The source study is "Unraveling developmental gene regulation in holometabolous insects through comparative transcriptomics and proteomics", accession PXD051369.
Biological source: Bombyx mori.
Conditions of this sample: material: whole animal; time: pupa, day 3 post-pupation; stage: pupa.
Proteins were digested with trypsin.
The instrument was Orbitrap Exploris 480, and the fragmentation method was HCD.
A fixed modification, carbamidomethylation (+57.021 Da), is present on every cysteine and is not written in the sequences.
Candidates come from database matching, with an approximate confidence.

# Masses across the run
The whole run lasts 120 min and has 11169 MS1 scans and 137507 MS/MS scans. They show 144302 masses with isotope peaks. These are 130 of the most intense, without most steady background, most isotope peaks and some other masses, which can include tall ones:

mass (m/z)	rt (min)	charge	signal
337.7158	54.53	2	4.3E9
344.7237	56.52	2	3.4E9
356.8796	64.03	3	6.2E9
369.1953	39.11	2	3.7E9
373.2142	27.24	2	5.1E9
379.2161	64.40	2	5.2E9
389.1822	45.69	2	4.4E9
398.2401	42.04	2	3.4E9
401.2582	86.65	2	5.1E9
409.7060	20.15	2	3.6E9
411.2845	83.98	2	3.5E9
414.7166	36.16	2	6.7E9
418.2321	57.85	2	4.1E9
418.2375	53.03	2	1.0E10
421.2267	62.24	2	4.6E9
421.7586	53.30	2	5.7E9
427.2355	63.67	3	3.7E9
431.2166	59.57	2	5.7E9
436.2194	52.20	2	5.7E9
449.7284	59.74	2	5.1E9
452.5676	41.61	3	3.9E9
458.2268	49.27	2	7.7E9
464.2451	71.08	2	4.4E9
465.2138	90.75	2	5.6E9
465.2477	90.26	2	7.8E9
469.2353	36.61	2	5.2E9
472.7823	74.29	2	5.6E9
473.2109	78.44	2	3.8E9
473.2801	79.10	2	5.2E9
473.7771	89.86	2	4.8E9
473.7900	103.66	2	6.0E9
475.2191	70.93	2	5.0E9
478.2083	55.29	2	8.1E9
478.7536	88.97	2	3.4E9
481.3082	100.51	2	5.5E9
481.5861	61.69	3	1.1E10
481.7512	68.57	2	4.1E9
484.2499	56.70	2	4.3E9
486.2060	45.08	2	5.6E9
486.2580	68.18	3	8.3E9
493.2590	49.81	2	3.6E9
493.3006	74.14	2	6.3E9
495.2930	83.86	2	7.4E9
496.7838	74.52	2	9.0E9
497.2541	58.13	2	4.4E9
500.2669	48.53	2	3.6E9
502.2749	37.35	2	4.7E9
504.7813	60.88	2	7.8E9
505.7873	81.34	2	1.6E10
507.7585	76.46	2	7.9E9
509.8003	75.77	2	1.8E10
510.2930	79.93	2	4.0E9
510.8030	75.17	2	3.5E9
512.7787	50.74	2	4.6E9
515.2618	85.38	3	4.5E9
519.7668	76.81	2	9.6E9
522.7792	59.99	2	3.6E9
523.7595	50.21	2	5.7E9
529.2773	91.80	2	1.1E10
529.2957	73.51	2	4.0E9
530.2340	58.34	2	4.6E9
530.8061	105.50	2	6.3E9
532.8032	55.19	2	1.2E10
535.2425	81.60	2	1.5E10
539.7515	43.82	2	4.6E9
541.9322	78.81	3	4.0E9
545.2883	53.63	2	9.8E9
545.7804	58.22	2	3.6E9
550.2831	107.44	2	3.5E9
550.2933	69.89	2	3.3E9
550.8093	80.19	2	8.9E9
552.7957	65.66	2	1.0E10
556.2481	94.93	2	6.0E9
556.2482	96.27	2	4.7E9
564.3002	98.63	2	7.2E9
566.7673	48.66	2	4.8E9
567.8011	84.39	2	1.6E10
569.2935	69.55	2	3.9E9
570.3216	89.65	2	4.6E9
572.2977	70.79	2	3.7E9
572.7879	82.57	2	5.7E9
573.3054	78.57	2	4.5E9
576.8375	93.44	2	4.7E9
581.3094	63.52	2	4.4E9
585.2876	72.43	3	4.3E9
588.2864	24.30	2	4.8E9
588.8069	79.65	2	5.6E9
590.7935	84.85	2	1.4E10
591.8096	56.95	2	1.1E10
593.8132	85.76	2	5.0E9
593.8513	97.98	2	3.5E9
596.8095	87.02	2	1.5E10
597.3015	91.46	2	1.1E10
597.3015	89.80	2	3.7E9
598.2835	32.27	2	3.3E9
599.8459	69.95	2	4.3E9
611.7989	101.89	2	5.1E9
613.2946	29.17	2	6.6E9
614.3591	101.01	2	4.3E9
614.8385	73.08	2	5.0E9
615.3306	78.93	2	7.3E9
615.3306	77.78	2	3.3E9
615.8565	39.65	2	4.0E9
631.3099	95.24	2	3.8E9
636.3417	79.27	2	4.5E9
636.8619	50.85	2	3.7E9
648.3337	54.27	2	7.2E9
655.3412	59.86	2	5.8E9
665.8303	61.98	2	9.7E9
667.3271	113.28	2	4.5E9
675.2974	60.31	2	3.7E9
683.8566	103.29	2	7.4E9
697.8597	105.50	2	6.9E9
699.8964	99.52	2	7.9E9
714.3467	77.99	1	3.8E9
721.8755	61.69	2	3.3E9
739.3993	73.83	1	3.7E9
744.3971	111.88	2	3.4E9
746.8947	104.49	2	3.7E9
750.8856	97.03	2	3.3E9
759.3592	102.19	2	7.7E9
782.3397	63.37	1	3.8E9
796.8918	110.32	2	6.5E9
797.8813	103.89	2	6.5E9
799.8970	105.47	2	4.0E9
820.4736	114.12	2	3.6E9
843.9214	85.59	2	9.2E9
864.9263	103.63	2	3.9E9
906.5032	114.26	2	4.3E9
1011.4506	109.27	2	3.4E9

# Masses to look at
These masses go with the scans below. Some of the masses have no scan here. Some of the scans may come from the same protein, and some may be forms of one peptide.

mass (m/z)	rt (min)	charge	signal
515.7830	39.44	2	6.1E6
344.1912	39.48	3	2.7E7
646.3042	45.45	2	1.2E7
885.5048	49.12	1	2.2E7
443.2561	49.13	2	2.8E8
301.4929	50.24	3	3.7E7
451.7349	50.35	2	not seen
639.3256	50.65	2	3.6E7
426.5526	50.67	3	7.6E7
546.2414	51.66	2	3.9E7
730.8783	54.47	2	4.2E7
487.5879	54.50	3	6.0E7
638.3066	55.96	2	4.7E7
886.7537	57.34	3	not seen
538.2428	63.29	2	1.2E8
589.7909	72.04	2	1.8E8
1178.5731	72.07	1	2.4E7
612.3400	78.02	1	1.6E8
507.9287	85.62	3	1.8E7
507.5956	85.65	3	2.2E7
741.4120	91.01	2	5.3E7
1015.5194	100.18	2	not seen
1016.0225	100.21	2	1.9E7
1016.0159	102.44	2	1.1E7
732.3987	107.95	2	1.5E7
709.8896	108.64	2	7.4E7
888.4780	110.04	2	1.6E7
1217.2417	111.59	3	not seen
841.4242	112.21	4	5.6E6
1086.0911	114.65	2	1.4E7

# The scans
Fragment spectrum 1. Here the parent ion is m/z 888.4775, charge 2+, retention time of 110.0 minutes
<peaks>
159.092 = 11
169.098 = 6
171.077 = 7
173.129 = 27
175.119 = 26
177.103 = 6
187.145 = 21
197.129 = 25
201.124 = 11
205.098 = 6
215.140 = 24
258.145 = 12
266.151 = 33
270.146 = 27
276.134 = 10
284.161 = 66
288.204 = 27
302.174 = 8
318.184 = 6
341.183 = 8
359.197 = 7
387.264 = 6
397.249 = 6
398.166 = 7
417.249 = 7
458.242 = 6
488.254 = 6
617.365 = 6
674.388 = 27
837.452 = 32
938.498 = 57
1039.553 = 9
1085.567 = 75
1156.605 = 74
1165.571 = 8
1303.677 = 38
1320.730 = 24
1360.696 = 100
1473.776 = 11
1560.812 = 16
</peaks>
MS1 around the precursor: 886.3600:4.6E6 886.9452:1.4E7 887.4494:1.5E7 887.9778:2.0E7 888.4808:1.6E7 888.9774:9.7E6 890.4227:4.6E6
Peptide call: ITSIGFAFTYGTVEIR at M+1 (secure)
From: p50 protein (693016, Q17233)
Peak labels: 1360.696 is y12 | 1085.567 is y9 | 1156.605 is y10 | 284.161 is b3-H2O | 938.498 is b9 | 1303.677 is y11 | 837.452 is b8 | 173.129 is internal-SI-CO | 674.388 is y6 | 288.204 is y2 | 175.119 is y1 | 197.129 is b2-H2O | 215.140 is b2 | 187.145 is a2 | 1560.812 is y14 | 258.145 is internal-SIG | 201.124 is internal-SI | 1473.776 is y13 | 276.134 is internal-GFA | 302.174 is b3 | 359.197 is internal-TSIG | 417.249 is y3 | 205.098 is internal-GF | 397.249 is b4-H2O | 318.184 is internal-IGF | 617.365 is y5 | 177.103 is internal-GF-CO

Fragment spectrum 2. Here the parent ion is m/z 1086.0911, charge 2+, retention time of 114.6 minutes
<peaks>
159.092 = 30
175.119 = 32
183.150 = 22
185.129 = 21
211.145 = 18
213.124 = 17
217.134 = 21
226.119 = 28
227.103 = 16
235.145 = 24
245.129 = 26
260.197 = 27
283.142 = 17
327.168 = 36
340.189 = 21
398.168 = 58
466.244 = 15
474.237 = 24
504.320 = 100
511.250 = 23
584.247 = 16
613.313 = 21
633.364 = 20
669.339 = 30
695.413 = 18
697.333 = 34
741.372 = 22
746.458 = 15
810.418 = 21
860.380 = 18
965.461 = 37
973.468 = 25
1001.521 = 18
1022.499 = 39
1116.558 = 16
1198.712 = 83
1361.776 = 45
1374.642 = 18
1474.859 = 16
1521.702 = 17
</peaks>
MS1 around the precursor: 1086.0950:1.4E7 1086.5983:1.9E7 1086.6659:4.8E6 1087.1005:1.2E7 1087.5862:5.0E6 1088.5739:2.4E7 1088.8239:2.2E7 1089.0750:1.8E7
Peptide call: LPQGDWLYPEILLEPFLK (secure)
From: p50 protein (693016, Q17233)
Peak labels: 504.320 is y4 | 1198.712 is y10 | 398.168 is internal-PQGD | 1361.776 is y11 | 697.333 is b6 | 669.339 is a6 | 159.092 is W immonium | 226.119 is internal-PQ | 260.197 is y2 | 245.129 is internal-PF | 511.250 is b5 | 183.150 is a2 | 810.418 is b7 | 217.134 is internal-PF-CO | 340.189 is internal-PEI | 633.364 is y5 | 211.145 is b2 | 283.142 is internal-PQG | 227.103 is internal-PE | 584.247 is internal-PQGDW | 1474.859 is y12

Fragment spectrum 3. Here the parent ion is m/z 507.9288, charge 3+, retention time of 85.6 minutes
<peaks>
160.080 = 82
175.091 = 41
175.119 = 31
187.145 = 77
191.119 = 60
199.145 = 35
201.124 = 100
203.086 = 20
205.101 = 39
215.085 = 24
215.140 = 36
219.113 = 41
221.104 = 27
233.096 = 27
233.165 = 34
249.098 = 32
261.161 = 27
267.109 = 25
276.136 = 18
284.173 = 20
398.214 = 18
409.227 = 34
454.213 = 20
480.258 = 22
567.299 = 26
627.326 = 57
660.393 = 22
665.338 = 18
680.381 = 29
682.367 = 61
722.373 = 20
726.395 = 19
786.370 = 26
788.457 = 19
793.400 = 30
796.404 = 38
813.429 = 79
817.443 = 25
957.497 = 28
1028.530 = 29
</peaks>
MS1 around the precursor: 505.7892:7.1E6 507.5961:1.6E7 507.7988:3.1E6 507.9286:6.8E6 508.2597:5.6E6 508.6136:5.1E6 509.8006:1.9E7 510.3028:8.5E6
Peptide call: MTLFAFQGNLNHK at M+1 (secure)
From: p50 protein (693016, Q17233)
Peak labels: 682.367 is y6 | 205.101 is a2 | 793.400 is y7-NH3 | 1028.530 is y9 | 957.497 is y8 | 233.096 is b2 | 215.085 is b2-H2O | 284.173 is y2 | 665.338 is y6-NH3 | 398.214 is y3

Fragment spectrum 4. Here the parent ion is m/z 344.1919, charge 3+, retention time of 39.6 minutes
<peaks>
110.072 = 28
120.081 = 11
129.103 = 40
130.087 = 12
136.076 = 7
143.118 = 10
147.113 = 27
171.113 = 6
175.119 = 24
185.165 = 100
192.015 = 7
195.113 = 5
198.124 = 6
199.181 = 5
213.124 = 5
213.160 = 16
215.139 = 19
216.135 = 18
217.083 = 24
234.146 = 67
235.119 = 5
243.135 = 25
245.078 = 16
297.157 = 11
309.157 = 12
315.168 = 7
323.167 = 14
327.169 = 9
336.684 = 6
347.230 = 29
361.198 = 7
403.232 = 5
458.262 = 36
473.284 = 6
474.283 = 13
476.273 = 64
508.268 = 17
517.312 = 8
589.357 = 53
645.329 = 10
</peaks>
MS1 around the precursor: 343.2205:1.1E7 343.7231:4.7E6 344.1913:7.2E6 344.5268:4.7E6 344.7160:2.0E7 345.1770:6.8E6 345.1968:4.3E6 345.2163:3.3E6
Peptide call: KASVHFWR (secure)
From: p50 protein (693016, Q17233)
Peak labels: 110.072 is H immonium | 175.119 is y1 | 508.268 is y3 | 323.167 is y4²⁺ | 120.081 is F immonium | 645.329 is y4 | 361.198 is y2

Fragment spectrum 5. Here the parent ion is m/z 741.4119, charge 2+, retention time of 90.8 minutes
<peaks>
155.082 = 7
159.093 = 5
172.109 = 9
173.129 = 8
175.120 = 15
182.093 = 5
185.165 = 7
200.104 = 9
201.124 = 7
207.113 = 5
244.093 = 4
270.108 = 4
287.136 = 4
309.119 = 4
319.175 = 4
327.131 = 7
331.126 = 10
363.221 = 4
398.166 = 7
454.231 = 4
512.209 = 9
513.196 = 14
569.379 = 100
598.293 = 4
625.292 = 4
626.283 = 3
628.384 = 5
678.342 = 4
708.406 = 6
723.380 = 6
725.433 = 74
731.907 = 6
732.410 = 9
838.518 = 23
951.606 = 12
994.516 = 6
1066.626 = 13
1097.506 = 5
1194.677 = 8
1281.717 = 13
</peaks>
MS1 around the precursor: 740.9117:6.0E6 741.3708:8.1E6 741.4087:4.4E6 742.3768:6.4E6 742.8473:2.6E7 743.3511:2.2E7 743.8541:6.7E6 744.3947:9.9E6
Peptide call: QASGADILPPIVSGR at M+1 (secure)
From: p50 protein (693016, Q17233)
Peak labels: 725.433 is y7 | 838.518 is y8 | 175.120 is y1 | 513.196 is b6-NH3 | 1281.717 is y13 | 1066.626 is y10 | 951.606 is y9 | 331.126 is internal-SGAD | 200.104 is b2 | 172.109 is a2 | 732.410 is precursor-NH3²⁺ | 512.209 is b6-H2O | 1194.677 is y12 | 327.131 is b4-NH3 | 398.166 is b5-NH3 | 731.907 is precursor-H2O²⁺ | 708.406 is y7-NH3 | 182.093 is b2-H2O | 628.384 is y6 | 363.221 is y7²⁺ | 625.292 is b7-H2O | 270.108 is b3-NH3 | 244.093 is internal-GAD | 319.175 is y3 | 287.136 is b3 | 626.283 is b7-NH3

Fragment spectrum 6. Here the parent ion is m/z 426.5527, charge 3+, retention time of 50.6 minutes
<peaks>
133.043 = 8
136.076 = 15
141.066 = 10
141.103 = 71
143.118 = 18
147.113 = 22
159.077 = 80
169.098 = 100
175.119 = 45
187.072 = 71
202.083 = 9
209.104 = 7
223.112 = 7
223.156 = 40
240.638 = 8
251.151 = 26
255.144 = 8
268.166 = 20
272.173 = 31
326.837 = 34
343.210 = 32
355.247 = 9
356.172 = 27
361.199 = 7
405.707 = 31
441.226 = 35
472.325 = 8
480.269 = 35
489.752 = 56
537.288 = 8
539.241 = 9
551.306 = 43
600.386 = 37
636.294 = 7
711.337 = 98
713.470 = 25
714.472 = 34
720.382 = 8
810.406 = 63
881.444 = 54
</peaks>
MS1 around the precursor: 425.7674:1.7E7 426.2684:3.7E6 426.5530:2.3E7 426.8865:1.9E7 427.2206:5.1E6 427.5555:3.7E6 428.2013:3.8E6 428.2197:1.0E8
Peptide call: DALPAVCAHAPR (secure)
From: p50 protein (693016, Q17233)
Peak labels: 169.098 is internal-PA | 711.337 is y6 | 159.077 is a2 | 187.072 is b2 | 141.103 is internal-PA-CO | 810.406 is y7 | 489.752 is y9²⁺ | 881.444 is y8 | 175.119 is y1 | 551.306 is y5 | 480.269 is y4 | 441.226 is y8²⁺ | 326.837 is y9³⁺ | 343.210 is y3 | 405.707 is y7²⁺ | 272.173 is y2 | 356.172 is y6²⁺ | 268.166 is internal-PAV | 133.043 is C(cam) immonium | 240.638 is y4²⁺ | 255.144 is y2-NH3 | 209.104 is internal-AH | 636.294 is internal-PAVCAH

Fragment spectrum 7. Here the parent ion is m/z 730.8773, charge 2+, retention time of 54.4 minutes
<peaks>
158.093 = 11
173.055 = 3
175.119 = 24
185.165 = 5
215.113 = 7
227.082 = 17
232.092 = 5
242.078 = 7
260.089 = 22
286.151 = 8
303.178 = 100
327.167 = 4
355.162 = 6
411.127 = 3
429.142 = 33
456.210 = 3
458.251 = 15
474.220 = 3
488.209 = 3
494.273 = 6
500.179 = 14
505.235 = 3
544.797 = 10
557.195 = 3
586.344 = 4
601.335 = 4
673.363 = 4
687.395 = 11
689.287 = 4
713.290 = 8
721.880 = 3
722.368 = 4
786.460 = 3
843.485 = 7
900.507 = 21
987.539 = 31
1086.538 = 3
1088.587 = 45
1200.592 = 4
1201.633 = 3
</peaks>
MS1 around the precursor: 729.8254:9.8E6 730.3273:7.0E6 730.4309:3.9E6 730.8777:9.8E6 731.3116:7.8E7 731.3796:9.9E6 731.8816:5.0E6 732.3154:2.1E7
Peptide call: DGSITSGGVTKPWR (secure)
From: p50 protein (693016, Q17233)
Peak labels: 1088.587 is y10 | 987.539 is y9 | 175.119 is y1 | 260.089 is b3 | 900.507 is y8 | 458.251 is y3 | 687.395 is y5 | 158.093 is y1-NH3 | 544.797 is y10²⁺ | 242.078 is b3-H2O | 843.485 is y7 | 494.273 is y9²⁺ | 355.162 is b4-H2O | 232.092 is a3 | 722.368 is precursor-NH3²⁺ | 586.344 is y4 | 673.363 is y13²⁺ | 601.335 is y11²⁺ | 786.460 is y6 | 474.220 is b5 | 721.880 is precursor-H2O²⁺ | 173.055 is b2 | 456.210 is b5-H2O

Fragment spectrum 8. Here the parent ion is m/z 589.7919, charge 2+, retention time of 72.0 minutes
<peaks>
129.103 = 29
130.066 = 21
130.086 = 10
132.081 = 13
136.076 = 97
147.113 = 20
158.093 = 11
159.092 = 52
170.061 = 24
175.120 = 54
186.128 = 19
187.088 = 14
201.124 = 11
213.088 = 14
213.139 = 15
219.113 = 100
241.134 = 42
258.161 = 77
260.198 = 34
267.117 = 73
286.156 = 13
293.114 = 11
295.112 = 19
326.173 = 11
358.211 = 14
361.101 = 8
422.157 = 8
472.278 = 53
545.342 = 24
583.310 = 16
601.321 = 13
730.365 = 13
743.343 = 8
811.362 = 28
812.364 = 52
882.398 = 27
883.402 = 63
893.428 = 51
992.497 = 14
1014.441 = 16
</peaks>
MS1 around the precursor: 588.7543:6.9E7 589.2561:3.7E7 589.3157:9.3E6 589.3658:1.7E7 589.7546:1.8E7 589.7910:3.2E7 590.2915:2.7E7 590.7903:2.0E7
Peptide call: WVYEEPDLK (secure)
From: p50 protein (693016, Q17233)
Peak labels: 136.076 is Y immonium | 258.161 is a2 | 472.278 is y4 | 159.092 is W immonium | 893.428 is y7 | 260.198 is y2 | 129.103 is y1-H2O | 147.113 is y1 | 583.310 is y5-H2O | 213.088 is internal-PD | 992.497 is y8 | 601.321 is y5 | 286.156 is b2 | 730.365 is y6 | 326.173 is internal-PDL | 293.114 is internal-YE | 130.086 is y1-NH3 | 422.157 is internal-YEE

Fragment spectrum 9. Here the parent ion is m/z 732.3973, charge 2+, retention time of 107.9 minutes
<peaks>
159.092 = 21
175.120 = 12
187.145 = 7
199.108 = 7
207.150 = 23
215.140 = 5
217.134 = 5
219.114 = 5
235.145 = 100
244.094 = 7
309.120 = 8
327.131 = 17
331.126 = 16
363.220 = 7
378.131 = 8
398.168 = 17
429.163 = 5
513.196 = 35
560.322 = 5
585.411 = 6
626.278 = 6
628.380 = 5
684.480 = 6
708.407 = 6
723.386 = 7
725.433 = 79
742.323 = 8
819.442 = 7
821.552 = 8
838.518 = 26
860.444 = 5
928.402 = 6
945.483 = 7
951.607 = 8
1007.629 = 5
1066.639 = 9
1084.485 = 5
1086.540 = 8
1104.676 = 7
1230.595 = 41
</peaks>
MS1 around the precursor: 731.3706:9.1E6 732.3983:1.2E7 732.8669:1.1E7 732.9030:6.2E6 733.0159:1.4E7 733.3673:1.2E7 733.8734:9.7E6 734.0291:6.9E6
Peptide call: (-17.03)-QASGADILPPIVSGR (secure)
From: p50 protein (693016, Q17233)
Peak labels: 725.433 is y7 | 513.196 is b6 | 838.518 is y8 | 327.131 is b4 | 398.168 is b5 | 331.126 is internal-SGAD | 175.120 is y1 | 1066.639 is y10 | 309.120 is b4-H2O | 951.607 is y9 | 363.220 is y7²⁺ | 244.094 is internal-GAD | 708.407 is y7-NH3 | 626.278 is b7 | 628.380 is y6

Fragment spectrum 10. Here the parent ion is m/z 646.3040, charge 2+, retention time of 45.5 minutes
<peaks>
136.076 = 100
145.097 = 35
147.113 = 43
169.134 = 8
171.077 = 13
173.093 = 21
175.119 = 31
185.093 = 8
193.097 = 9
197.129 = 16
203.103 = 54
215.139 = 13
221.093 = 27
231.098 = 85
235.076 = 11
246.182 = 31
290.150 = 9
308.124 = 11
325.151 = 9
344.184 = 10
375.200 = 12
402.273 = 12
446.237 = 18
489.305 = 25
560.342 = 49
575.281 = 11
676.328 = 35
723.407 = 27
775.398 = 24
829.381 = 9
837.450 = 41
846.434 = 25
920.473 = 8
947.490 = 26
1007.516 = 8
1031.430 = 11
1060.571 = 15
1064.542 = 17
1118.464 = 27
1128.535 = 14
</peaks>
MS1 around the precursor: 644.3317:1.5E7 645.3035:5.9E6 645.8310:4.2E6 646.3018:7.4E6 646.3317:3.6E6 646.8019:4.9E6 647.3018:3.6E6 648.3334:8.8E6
Peptide call: YGSM(+15.99)NYASGVVK (secure)
From: p50 protein (693016, Q17233)
Peak labels: 136.076 is Y immonium | 560.342 is y6 | 147.113 is y1 | 837.450 is y8 | 246.182 is y2 | 723.407 is y7 | 221.093 is b2 | 489.305 is y5 | 1064.542 is y11-CH4SO | 1128.535 is y11 | 402.273 is y4 | 235.076 is internal-SM(+15.99) | 308.124 is b3 | 193.097 is a2 | 1007.516 is y10-CH4SO

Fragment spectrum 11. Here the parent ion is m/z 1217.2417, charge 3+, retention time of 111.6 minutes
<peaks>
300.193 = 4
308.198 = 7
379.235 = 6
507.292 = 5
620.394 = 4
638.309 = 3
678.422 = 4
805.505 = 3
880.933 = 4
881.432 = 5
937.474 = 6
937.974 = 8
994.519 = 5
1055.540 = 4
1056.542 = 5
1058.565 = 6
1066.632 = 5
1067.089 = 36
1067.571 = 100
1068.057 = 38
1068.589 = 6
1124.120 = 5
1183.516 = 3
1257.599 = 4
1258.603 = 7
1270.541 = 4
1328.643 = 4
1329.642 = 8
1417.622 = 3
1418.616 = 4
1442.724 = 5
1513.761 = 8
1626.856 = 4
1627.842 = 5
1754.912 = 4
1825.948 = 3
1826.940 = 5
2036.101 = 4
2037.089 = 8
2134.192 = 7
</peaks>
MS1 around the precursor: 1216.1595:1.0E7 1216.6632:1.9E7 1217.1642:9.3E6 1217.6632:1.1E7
Peptide call: LQQHMPGFLDDSIYSGTLNLFSGCTSSAEACIK at M+2 (uncertain)
From: p50 protein (693016, Q17233), if the peptide is right
Peak labels: 1270.541 is y12 | 1418.616 is y13 iso1 | 1183.516 is y11 | 638.309 is b5 | 1417.622 is y13

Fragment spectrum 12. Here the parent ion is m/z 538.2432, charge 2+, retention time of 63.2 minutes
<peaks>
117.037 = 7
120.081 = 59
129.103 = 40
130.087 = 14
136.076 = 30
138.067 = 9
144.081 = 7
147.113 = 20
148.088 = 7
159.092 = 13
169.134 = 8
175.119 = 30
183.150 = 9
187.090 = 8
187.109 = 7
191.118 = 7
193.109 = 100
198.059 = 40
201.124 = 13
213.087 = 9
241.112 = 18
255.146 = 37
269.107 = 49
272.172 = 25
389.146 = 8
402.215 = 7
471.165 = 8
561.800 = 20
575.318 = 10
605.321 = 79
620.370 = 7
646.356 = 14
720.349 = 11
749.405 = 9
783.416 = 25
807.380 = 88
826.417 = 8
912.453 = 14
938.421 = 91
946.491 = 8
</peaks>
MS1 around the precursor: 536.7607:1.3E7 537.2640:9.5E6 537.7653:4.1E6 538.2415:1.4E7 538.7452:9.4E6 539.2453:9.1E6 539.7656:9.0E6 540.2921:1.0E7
Peptide call: HMSDWFPR (secure)
From: p50 protein (693016, Q17233)
Peak labels: 938.421 is y7 | 807.380 is y6 | 605.321 is y4 | 120.081 is F immonium | 269.107 is b2 | 255.146 is y2-NH3 | 175.119 is y1 | 272.172 is y2 | 241.112 is a2 | 159.092 is W immonium | 720.349 is y5 | 389.146 is internal-SDW | 471.165 is b4 | 402.215 is y3-NH3

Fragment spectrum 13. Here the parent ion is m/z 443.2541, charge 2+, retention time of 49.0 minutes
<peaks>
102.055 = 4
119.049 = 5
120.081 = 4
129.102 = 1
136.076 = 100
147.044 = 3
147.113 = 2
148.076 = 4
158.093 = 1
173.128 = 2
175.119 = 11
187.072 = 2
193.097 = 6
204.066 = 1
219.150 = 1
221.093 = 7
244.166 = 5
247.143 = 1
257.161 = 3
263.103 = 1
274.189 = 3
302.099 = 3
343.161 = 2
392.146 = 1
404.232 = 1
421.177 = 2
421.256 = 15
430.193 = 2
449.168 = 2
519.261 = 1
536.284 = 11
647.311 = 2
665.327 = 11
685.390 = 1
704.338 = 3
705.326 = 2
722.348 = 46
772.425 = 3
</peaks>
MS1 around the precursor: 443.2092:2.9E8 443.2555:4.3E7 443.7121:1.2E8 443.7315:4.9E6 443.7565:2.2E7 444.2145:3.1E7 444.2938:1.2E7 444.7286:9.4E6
Peptide call: ISVQDVPK (probable)
From: p50 protein (693016, Q17233)
Peak labels: 244.166 is y2 | 772.425 is y7 | 173.128 is a2 | 147.113 is y1 | 129.102 is y1-H2O | 685.390 is y6
Apparently also in the isolation window: YGEDFVR [z=2] - 175.119 is y1 | 221.093 is b2 | 274.189 is y2 | 421.256 is y3 | 536.284 is y4 | 665.327 is y5 | 722.348 is y6

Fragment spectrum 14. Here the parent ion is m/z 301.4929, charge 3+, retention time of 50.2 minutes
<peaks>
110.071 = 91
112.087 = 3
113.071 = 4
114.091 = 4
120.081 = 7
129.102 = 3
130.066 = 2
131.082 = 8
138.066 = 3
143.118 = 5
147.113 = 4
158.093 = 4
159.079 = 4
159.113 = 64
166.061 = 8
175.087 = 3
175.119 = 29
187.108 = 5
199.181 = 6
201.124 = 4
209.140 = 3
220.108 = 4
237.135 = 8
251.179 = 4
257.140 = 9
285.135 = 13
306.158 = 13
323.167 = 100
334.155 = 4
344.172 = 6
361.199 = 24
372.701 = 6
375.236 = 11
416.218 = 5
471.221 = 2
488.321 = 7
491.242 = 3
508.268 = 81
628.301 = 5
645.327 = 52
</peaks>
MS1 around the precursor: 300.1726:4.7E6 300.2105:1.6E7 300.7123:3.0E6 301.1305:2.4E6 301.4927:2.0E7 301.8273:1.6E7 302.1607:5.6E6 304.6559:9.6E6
Compared with scan 4, the neutral mass is about 128.10 Da lighter. Recurring here: that scan's y1, y2, y3, y4 and y4²⁺.
Peptide call: ASVHFWR (secure)
From: p50 protein (693016, Q17233)
Peak labels: 323.167 is y4²⁺ | 110.071 is H immonium | 508.268 is y3 | 159.113 is internal-SV-CO | 645.327 is y4 | 175.119 is y1 | 361.199 is y2 | 285.135 is internal-HF | 257.140 is internal-HF-CO | 131.082 is a2 | 237.135 is internal-VH | 120.081 is F immonium | 344.172 is y2-NH3 | 372.701 is y5²⁺ | 416.218 is y6²⁺ | 628.301 is y4-NH3 | 187.108 is internal-SV | 158.093 is y1-NH3 | 334.155 is internal-FW | 159.079 is b2 | 491.242 is y3-NH3 | 209.140 is internal-VH-CO | 112.087 is R-NH3 immonium

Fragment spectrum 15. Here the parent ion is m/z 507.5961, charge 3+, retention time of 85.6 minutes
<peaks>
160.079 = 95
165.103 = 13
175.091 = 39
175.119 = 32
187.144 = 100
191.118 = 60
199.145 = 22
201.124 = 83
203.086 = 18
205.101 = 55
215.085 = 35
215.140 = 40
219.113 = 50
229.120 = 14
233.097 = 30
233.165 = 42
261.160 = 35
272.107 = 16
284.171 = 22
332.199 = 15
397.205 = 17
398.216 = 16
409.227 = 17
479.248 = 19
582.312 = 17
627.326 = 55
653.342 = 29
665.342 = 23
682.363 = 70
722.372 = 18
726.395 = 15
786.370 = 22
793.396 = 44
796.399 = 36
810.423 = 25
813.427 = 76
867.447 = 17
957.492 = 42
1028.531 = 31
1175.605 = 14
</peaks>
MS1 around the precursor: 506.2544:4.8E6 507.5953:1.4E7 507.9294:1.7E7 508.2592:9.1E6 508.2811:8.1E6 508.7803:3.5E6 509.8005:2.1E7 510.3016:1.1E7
Peptide call: MTLFAFQGNLNHK (secure)
From: p50 protein (693016, Q17233)
Peak labels: 682.363 is y6 | 205.101 is a2 | 793.396 is y7-NH3 | 957.492 is y8 | 215.085 is b2-H2O | 1028.531 is y9 | 233.097 is b2 | 810.423 is y7 | 665.342 is y6-NH3 | 284.171 is y2 | 479.248 is y8²⁺ | 397.205 is y7-NH3²⁺ | 398.216 is y3 | 332.199 is internal-LFA | 1175.605 is y10

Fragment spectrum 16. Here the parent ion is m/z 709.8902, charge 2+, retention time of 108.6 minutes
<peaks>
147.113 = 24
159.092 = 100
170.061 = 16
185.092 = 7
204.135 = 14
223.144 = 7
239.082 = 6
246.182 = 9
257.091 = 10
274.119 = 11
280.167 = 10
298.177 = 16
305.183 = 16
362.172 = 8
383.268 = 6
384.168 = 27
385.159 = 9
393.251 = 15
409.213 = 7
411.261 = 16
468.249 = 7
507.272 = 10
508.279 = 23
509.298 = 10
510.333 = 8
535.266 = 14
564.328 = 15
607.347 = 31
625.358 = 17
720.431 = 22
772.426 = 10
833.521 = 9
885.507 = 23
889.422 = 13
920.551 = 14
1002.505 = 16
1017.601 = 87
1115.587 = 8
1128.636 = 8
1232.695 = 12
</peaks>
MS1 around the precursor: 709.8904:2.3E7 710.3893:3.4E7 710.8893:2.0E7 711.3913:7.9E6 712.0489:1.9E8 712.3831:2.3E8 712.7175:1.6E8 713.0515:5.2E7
Peptide call: WSQPSLIVDFVK (secure)
From: p50 protein (693016, Q17233)
Peak labels: 159.092 is W immonium | 1017.601 is y9 | 607.347 is y5 | 384.168 is b3-H2O | 147.113 is y1 | 508.279 is y4 | 720.431 is y6 | 625.358 is internal-PSLIVD | 298.177 is internal-PSL | 411.261 is internal-PSLI | 564.328 is y10-H2O²⁺ | 393.251 is y3 | 920.551 is y8 | 1232.695 is y11 | 274.119 is b2 | 280.167 is internal-PSL-H2O | 833.521 is y7 | 246.182 is y2 | 1128.636 is y10-NH3 | 362.172 is internal-VDF | 510.333 is internal-PSLIV | 185.092 is internal-PS

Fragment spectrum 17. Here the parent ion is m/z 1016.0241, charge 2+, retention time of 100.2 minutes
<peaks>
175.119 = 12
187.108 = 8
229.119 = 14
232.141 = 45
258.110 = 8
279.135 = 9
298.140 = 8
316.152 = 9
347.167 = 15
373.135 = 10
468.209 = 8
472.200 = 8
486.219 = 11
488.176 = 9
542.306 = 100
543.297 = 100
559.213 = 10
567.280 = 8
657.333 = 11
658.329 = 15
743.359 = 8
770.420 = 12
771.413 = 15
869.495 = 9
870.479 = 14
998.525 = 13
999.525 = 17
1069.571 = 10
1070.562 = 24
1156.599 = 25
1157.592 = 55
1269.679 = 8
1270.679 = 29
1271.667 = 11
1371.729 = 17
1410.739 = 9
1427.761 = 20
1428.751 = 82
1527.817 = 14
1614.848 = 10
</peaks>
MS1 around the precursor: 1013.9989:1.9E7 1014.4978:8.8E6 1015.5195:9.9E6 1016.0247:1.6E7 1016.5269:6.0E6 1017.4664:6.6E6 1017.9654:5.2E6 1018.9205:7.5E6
Peptide call: LDSTSVGTLSAEVLDPVN(+0.98)GR (probable)
From: p50 protein (693016, Q17233)
Peak labels: 543.297 is y5 | 1428.751 is y14 | 1157.592 is y11 | 232.141 is y2 | 1270.679 is y12 | 1070.562 is y10 | 1371.729 is y13 | 999.525 is y9 | 771.413 is y7 | 347.167 is y3 | 658.329 is y6 | 1527.817 is y15 | 870.479 is y8 | 229.119 is b2 | 175.119 is y1 | 486.219 is b5-H2O | 1614.848 is y16 | 316.152 is b3 | 1410.739 is y14-H2O | 187.108 is internal-SV | 298.140 is b3-H2O | 743.359 is b8-H2O

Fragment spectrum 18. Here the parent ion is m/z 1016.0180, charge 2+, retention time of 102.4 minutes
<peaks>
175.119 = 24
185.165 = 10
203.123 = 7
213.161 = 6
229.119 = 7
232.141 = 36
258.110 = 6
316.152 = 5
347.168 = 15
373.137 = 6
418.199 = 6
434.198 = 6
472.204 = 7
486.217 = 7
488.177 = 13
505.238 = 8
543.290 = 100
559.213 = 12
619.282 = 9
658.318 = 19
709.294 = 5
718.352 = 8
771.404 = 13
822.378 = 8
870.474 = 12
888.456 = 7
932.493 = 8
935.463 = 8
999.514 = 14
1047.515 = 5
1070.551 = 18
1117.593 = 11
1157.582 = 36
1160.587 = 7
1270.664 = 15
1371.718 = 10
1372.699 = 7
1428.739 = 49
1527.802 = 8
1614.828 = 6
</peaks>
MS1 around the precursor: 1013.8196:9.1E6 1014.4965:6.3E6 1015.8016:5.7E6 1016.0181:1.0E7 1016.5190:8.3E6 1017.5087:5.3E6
Same precursor as scan 17, but 2 min later. Recurring here: that scan's y9, y10, y11, y12, y13, y14, y15 and y16.
Peptide call: LDSTSVGTLSAEVLDPVN(+0.98)GR (secure)
From: p50 protein (693016, Q17233)
Peak labels: 543.290 is y5 | 1428.739 is y14 | 1157.582 is y11 | 232.141 is y2 | 175.119 is y1 | 658.318 is y6 | 1070.551 is y10 | 1270.664 is y12 | 347.168 is y3 | 999.514 is y9 | 771.404 is y7 | 870.474 is y8 | 185.165 is internal-VL-CO | 1371.718 is y13 | 1527.802 is y15 | 486.217 is b5-H2O | 229.119 is b2 | 213.161 is internal-VL | 1614.828 is y16 | 316.152 is b3

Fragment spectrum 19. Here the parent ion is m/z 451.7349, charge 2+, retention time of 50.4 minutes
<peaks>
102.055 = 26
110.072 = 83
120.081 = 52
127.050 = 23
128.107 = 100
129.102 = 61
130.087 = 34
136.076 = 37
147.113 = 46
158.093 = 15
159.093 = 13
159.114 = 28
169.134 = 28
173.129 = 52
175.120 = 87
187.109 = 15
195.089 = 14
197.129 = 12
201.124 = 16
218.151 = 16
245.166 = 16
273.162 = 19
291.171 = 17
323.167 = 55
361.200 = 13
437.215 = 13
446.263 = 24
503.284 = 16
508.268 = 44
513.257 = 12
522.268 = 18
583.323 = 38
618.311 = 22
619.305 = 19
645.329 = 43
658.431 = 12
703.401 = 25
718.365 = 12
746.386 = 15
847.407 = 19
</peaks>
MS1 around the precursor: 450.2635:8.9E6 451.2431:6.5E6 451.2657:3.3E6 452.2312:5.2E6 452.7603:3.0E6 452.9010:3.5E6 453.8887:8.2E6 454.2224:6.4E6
Same neutral mass as scan 14, at another charge and at about the same time. Shared peaks include that scan's y1, y2, y3, y4 and y4²⁺.
Peptide call: ASVHFWR (probable)
From: p50 protein (693016, Q17233)
Peak labels: 175.120 is y1 | 110.072 is H immonium | 323.167 is y4²⁺ | 120.081 is F immonium | 508.268 is y3 | 645.329 is y4 | 158.093 is y1-NH3 | 361.200 is y2 | 159.093 is W immonium

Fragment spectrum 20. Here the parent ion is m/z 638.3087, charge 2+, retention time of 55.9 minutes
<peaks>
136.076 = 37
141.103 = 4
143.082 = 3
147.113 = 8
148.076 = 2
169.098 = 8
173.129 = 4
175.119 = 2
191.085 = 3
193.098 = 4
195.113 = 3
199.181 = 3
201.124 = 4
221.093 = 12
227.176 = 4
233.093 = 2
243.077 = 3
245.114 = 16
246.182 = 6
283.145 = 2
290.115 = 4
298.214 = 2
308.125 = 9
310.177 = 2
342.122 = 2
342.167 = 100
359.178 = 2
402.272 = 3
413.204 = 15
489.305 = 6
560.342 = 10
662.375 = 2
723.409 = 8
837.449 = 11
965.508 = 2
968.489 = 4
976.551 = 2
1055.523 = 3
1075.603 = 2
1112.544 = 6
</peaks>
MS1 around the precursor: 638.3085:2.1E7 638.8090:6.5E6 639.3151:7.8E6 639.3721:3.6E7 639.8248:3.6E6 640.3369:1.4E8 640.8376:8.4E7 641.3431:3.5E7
Relative to scan 10, the neutral mass is about 15.99 Da lighter. Recurring here: that scan's b3, y1, y2, y4, y5, y6, y7 and y8. Shifted by that mass: scan 10's y11 to 1112.544.
Peptide call: YGSMNYASGVVK (secure)
From: p50 protein (693016, Q17233)
Peak labels: 136.076 is Y immonium | 221.093 is b2 | 837.449 is y8 | 560.342 is y6 | 308.125 is b3 | 723.409 is y7 | 147.113 is y1 | 489.305 is y5 | 1112.544 is y11 | 246.182 is y2 | 290.115 is b3-H2O | 193.098 is a2 | 968.489 is y9 | 1055.523 is y10 | 402.272 is y4

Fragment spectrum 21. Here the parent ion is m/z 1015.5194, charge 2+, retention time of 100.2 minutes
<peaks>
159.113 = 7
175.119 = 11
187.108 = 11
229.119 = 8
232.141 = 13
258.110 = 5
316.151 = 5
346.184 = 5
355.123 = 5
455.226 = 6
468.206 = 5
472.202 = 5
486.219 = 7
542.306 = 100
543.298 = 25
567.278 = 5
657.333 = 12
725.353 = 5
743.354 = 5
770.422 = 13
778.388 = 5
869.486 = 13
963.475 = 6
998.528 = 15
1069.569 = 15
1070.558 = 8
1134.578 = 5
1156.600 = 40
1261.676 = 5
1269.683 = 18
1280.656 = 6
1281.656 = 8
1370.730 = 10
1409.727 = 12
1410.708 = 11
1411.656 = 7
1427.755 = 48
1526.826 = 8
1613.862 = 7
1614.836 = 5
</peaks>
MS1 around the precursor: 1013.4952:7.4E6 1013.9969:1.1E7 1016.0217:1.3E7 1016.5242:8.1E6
Relative to scan 18, the neutral mass is about 1.00 Da lighter. Recurring here: scan 18's b2, b3, y1 and y2. Shifted by that mass: that scan's y5 to 542.306, y6 to 657.333, y7 to 770.422, y8 to 869.486, y9 to 998.528.
Peptide call: LDSTSVGTLSAEVLDPVNGR (probable)
From: p50 protein (693016, Q17233)
Peak labels: 542.306 is y5 | 1427.755 is y14 | 1156.600 is y11 | 1269.683 is y12 | 998.528 is y9 | 1069.569 is y10 | 232.141 is y2 | 869.486 is y8 | 770.422 is y7 | 657.333 is y6 | 175.119 is y1 | 187.108 is internal-SV | 1370.730 is y13 | 1526.826 is y15 | 229.119 is b2 | 1613.862 is y16 | 486.219 is b5-H2O | 159.113 is internal-SV-CO | 743.354 is b8-H2O | 346.184 is y3 | 316.151 is b3

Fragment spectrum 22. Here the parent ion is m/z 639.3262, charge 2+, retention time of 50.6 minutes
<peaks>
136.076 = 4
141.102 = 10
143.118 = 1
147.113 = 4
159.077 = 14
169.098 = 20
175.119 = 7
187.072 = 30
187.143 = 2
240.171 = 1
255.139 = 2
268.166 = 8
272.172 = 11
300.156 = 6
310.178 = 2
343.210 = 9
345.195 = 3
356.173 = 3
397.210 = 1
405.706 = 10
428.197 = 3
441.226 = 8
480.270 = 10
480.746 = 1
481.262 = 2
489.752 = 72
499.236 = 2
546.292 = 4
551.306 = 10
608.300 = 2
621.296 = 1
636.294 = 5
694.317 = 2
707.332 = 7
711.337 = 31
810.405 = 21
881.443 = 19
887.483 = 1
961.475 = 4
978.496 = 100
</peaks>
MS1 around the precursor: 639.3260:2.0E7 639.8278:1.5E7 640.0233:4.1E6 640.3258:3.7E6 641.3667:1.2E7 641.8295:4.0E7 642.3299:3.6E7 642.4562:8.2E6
Same neutral mass as scan 6, in a different charge state and at about the same time. The peaks in common include scan 6's y5, y6, y6²⁺, y7, y7²⁺, y8, y8²⁺ and y9²⁺.
Peptide call: DALPAVCAHAPR (secure)
From: p50 protein (693016, Q17233)
Peak labels: 978.496 is y9 | 489.752 is y9²⁺ | 711.337 is y6 | 187.072 is b2 | 810.405 is y7 | 169.098 is internal-PA | 881.443 is y8 | 159.077 is a2 | 272.172 is y2 | 141.102 is internal-PA-CO | 405.706 is y7²⁺ | 551.306 is y5 | 480.270 is y4 | 343.210 is y3 | 441.226 is y8²⁺ | 268.166 is internal-PAV | 175.119 is y1 | 300.156 is b3 | 636.294 is internal-PAVCAH | 546.292 is y10²⁺ | 961.475 is y9-NH3 | 356.173 is y6²⁺ | 428.197 is internal-PAVC | 694.317 is y6-NH3 | 499.236 is internal-PAVCA | 397.210 is b4

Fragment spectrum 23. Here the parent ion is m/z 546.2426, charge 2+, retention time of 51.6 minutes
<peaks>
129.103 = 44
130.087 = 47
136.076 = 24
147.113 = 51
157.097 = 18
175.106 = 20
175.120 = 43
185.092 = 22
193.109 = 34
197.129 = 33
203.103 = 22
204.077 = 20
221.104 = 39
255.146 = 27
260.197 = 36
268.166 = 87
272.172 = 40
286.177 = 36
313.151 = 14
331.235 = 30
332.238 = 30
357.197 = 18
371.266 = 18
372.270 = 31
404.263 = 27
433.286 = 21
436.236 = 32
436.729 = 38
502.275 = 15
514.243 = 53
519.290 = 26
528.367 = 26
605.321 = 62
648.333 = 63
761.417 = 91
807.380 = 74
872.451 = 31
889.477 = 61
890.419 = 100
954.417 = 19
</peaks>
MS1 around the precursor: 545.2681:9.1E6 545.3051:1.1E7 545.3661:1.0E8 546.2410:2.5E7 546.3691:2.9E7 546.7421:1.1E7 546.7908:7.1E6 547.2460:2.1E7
Against scan 12, this peptide measures about 16.00 Da heavier. Recurring here: scan 12's y1, y2, y4 and y6. Moved by the same mass: scan 12's y7 to 954.417.
Peptide call: HM(+15.99)SDWFPR (secure)
From: p50 protein (693016, Q17233)
Peak labels: 890.419 is y7-CH4SO | 807.380 is y6 | 605.321 is y4 | 514.243 is precursor-CH4SO²⁺ | 175.120 is y1 | 272.172 is y2 | 221.104 is b2-CH4SO | 255.146 is y2-NH3 | 954.417 is y7

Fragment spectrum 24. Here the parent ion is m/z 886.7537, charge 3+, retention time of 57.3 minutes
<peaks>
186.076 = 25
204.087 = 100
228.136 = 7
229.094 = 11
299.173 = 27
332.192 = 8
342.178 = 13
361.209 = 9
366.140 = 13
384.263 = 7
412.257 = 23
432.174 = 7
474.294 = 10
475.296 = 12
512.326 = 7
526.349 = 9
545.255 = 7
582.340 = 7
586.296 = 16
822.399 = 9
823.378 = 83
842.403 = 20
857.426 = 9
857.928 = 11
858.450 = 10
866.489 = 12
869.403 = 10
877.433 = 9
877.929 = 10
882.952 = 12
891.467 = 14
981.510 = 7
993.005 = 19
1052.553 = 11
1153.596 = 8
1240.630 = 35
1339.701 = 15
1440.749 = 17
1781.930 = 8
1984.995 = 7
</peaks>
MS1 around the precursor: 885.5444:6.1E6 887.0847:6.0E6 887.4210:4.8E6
Peptide call: NNLTVSTADGNLHINAK, glycosylated (about 876 Da of glycan, composition uncertain) (probable)
From: p50 protein (693016, Q17233)
Peak labels: 204.087 is HexNAc | 1240.630 is y12 | 299.173 is internal-INA | 186.076 is HexNAc-H2O | 993.005 is Y1²⁺ | 1440.749 is y14 | 1339.701 is y13 | 891.467 is Y0²⁺ | 366.140 is HexHexNAc | 342.178 is b3 | 866.489 is y8 | 229.094 is b2 | 1052.553 is y10 | 1781.930 is Y0 | 1153.596 is y11 | 332.192 is y3 | 1984.995 is Y1 | 582.340 is y5 | 981.510 is y9 | 228.136 is internal-NL

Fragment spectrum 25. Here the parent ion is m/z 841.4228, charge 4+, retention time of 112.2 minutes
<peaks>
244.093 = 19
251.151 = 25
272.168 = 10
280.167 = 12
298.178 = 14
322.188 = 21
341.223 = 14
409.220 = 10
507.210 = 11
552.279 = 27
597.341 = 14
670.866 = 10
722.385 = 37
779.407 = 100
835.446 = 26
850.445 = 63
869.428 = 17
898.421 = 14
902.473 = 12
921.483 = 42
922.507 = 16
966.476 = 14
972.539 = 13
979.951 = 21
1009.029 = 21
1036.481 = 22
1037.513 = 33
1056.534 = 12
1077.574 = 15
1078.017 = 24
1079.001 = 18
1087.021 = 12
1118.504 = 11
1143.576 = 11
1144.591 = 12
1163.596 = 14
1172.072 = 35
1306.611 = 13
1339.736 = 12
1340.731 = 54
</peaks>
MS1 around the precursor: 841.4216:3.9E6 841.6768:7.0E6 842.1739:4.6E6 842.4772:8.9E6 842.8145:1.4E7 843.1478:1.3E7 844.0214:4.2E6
Peptide call: HLLQAGSQMAPFDDHFYITLGVAAGGITEFR (secure)
From: p50 protein (693016, Q17233)
Peak labels: 779.407 is y7 | 850.445 is y8 | 921.483 is y9 | 722.385 is y6 | 1172.072 is b21²⁺ | 1037.513 is b10 | 552.279 is y4 | 835.446 is b8 | 251.151 is b2 | 1078.017 is b19-H2O²⁺ | 1036.481 is b18²⁺ | 322.188 is y2 | 979.951 is b17²⁺ | 1077.574 is y11 | 898.421 is b16²⁺ | 966.476 is b9 | 1163.596 is y21²⁺ | 1087.021 is b19²⁺ | 409.220 is b8-H2O²⁺

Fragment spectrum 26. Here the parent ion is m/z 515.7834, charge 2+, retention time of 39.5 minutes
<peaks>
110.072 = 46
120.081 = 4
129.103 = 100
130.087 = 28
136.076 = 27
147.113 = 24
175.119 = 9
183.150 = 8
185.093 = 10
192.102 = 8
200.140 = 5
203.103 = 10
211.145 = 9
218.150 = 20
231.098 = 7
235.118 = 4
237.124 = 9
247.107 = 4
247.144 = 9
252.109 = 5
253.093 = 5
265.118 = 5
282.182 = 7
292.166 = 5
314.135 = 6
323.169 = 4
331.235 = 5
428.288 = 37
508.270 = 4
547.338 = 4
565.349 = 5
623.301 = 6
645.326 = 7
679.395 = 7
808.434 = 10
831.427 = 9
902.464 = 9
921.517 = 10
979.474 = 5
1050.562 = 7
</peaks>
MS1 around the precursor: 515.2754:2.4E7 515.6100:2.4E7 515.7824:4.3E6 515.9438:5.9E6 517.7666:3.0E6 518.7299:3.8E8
Same neutral mass as scan 4, at another charge and at about the same time. The peaks in common include scan 4's y1, y3, y4 and y4²⁺.
Peptide call: KASVHFWR (secure)
From: p50 protein (693016, Q17233)
Peak labels: 110.072 is H immonium | 831.427 is y6 | 902.464 is y7 | 175.119 is y1 | 645.326 is y4 | 200.140 is b2 | 120.081 is F immonium | 323.169 is y4²⁺ | 508.270 is y3
Apparently also in the isolation window: KYTTELENHPLAK [z=3] - 147.113 is y1 | 218.150 is y2 | 292.166 is b2 | 331.235 is y3 | 428.288 is y4 | 565.349 is y5 | 623.301 is b5 | 808.434 is y7 | 921.517 is y8 | 979.474 is b8 | 1050.562 is y9

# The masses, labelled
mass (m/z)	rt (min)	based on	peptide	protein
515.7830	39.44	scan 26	KASVHFWR	p50 protein (Q17233)
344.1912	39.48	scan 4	KASVHFWR	p50 protein (Q17233)
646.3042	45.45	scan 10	YGSM(+15.99)NYASGVVK	p50 protein (Q17233)
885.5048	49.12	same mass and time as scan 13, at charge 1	ISVQDVPK	p50 protein (Q17233)
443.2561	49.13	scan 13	ISVQDVPK	p50 protein (Q17233)
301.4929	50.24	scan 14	ASVHFWR	p50 protein (Q17233)
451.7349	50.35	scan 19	ASVHFWR	p50 protein (Q17233)
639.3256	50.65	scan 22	DALPAVCAHAPR	p50 protein (Q17233)
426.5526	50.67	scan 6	DALPAVCAHAPR	p50 protein (Q17233)
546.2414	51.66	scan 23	HM(+15.99)SDWFPR	p50 protein (Q17233)
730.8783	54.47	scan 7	DGSITSGGVTKPWR	p50 protein (Q17233)
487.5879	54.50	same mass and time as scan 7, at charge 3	DGSITSGGVTKPWR	p50 protein (Q17233)
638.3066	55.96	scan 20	YGSMNYASGVVK	p50 protein (Q17233)
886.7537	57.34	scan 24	NNLTVSTADGNLHINAK, glycosylated (about 876 Da of glycan, composition uncertain)	p50 protein (Q17233)
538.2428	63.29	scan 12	HMSDWFPR	p50 protein (Q17233)
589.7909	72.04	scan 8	WVYEEPDLK	p50 protein (Q17233)
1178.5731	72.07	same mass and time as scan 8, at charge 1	WVYEEPDLK	p50 protein (Q17233)
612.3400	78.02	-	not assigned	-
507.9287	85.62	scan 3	MTLFAFQGNLNHK at M+1	p50 protein (Q17233)
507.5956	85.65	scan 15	MTLFAFQGNLNHK	p50 protein (Q17233)
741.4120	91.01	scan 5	QASGADILPPIVSGR at M+1	p50 protein (Q17233)
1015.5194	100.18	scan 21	LDSTSVGTLSAEVLDPVNGR	p50 protein (Q17233)
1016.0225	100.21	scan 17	LDSTSVGTLSAEVLDPVN(+0.98)GR	p50 protein (Q17233)
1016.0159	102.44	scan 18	LDSTSVGTLSAEVLDPVN(+0.98)GR	p50 protein (Q17233)
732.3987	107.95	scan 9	(-17.03)-QASGADILPPIVSGR	p50 protein (Q17233)
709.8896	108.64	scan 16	WSQPSLIVDFVK	p50 protein (Q17233)
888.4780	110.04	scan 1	ITSIGFAFTYGTVEIR at M+1	p50 protein (Q17233)
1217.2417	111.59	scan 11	LQQHMPGFLDDSIYSGTLNLFSGCTSSAEACIK at M+2 (uncertain)	p50 protein (Q17233), if the peptide is right
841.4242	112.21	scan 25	HLLQAGSQMAPFDDHFYITLGVAAGGITEFR	p50 protein (Q17233)
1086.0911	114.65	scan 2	LPQGDWLYPEILLEPFLK	p50 protein (Q17233)

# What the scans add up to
- Scans 1, 2, 3, 4, 5, 6, 7, 8, 9, 10, 12, 13, 14, 15, 16, 17, 18, 19, 20, 21, 22, 23, 24, 25 and 26: 16 peptides of p50 protein (693016, Q17233). These scans cover residues 34-83, 181-197, 231-261, 264-281, 283-294, 375-431 and 436-463 of its 467 residues. Scan 11 may belong here too.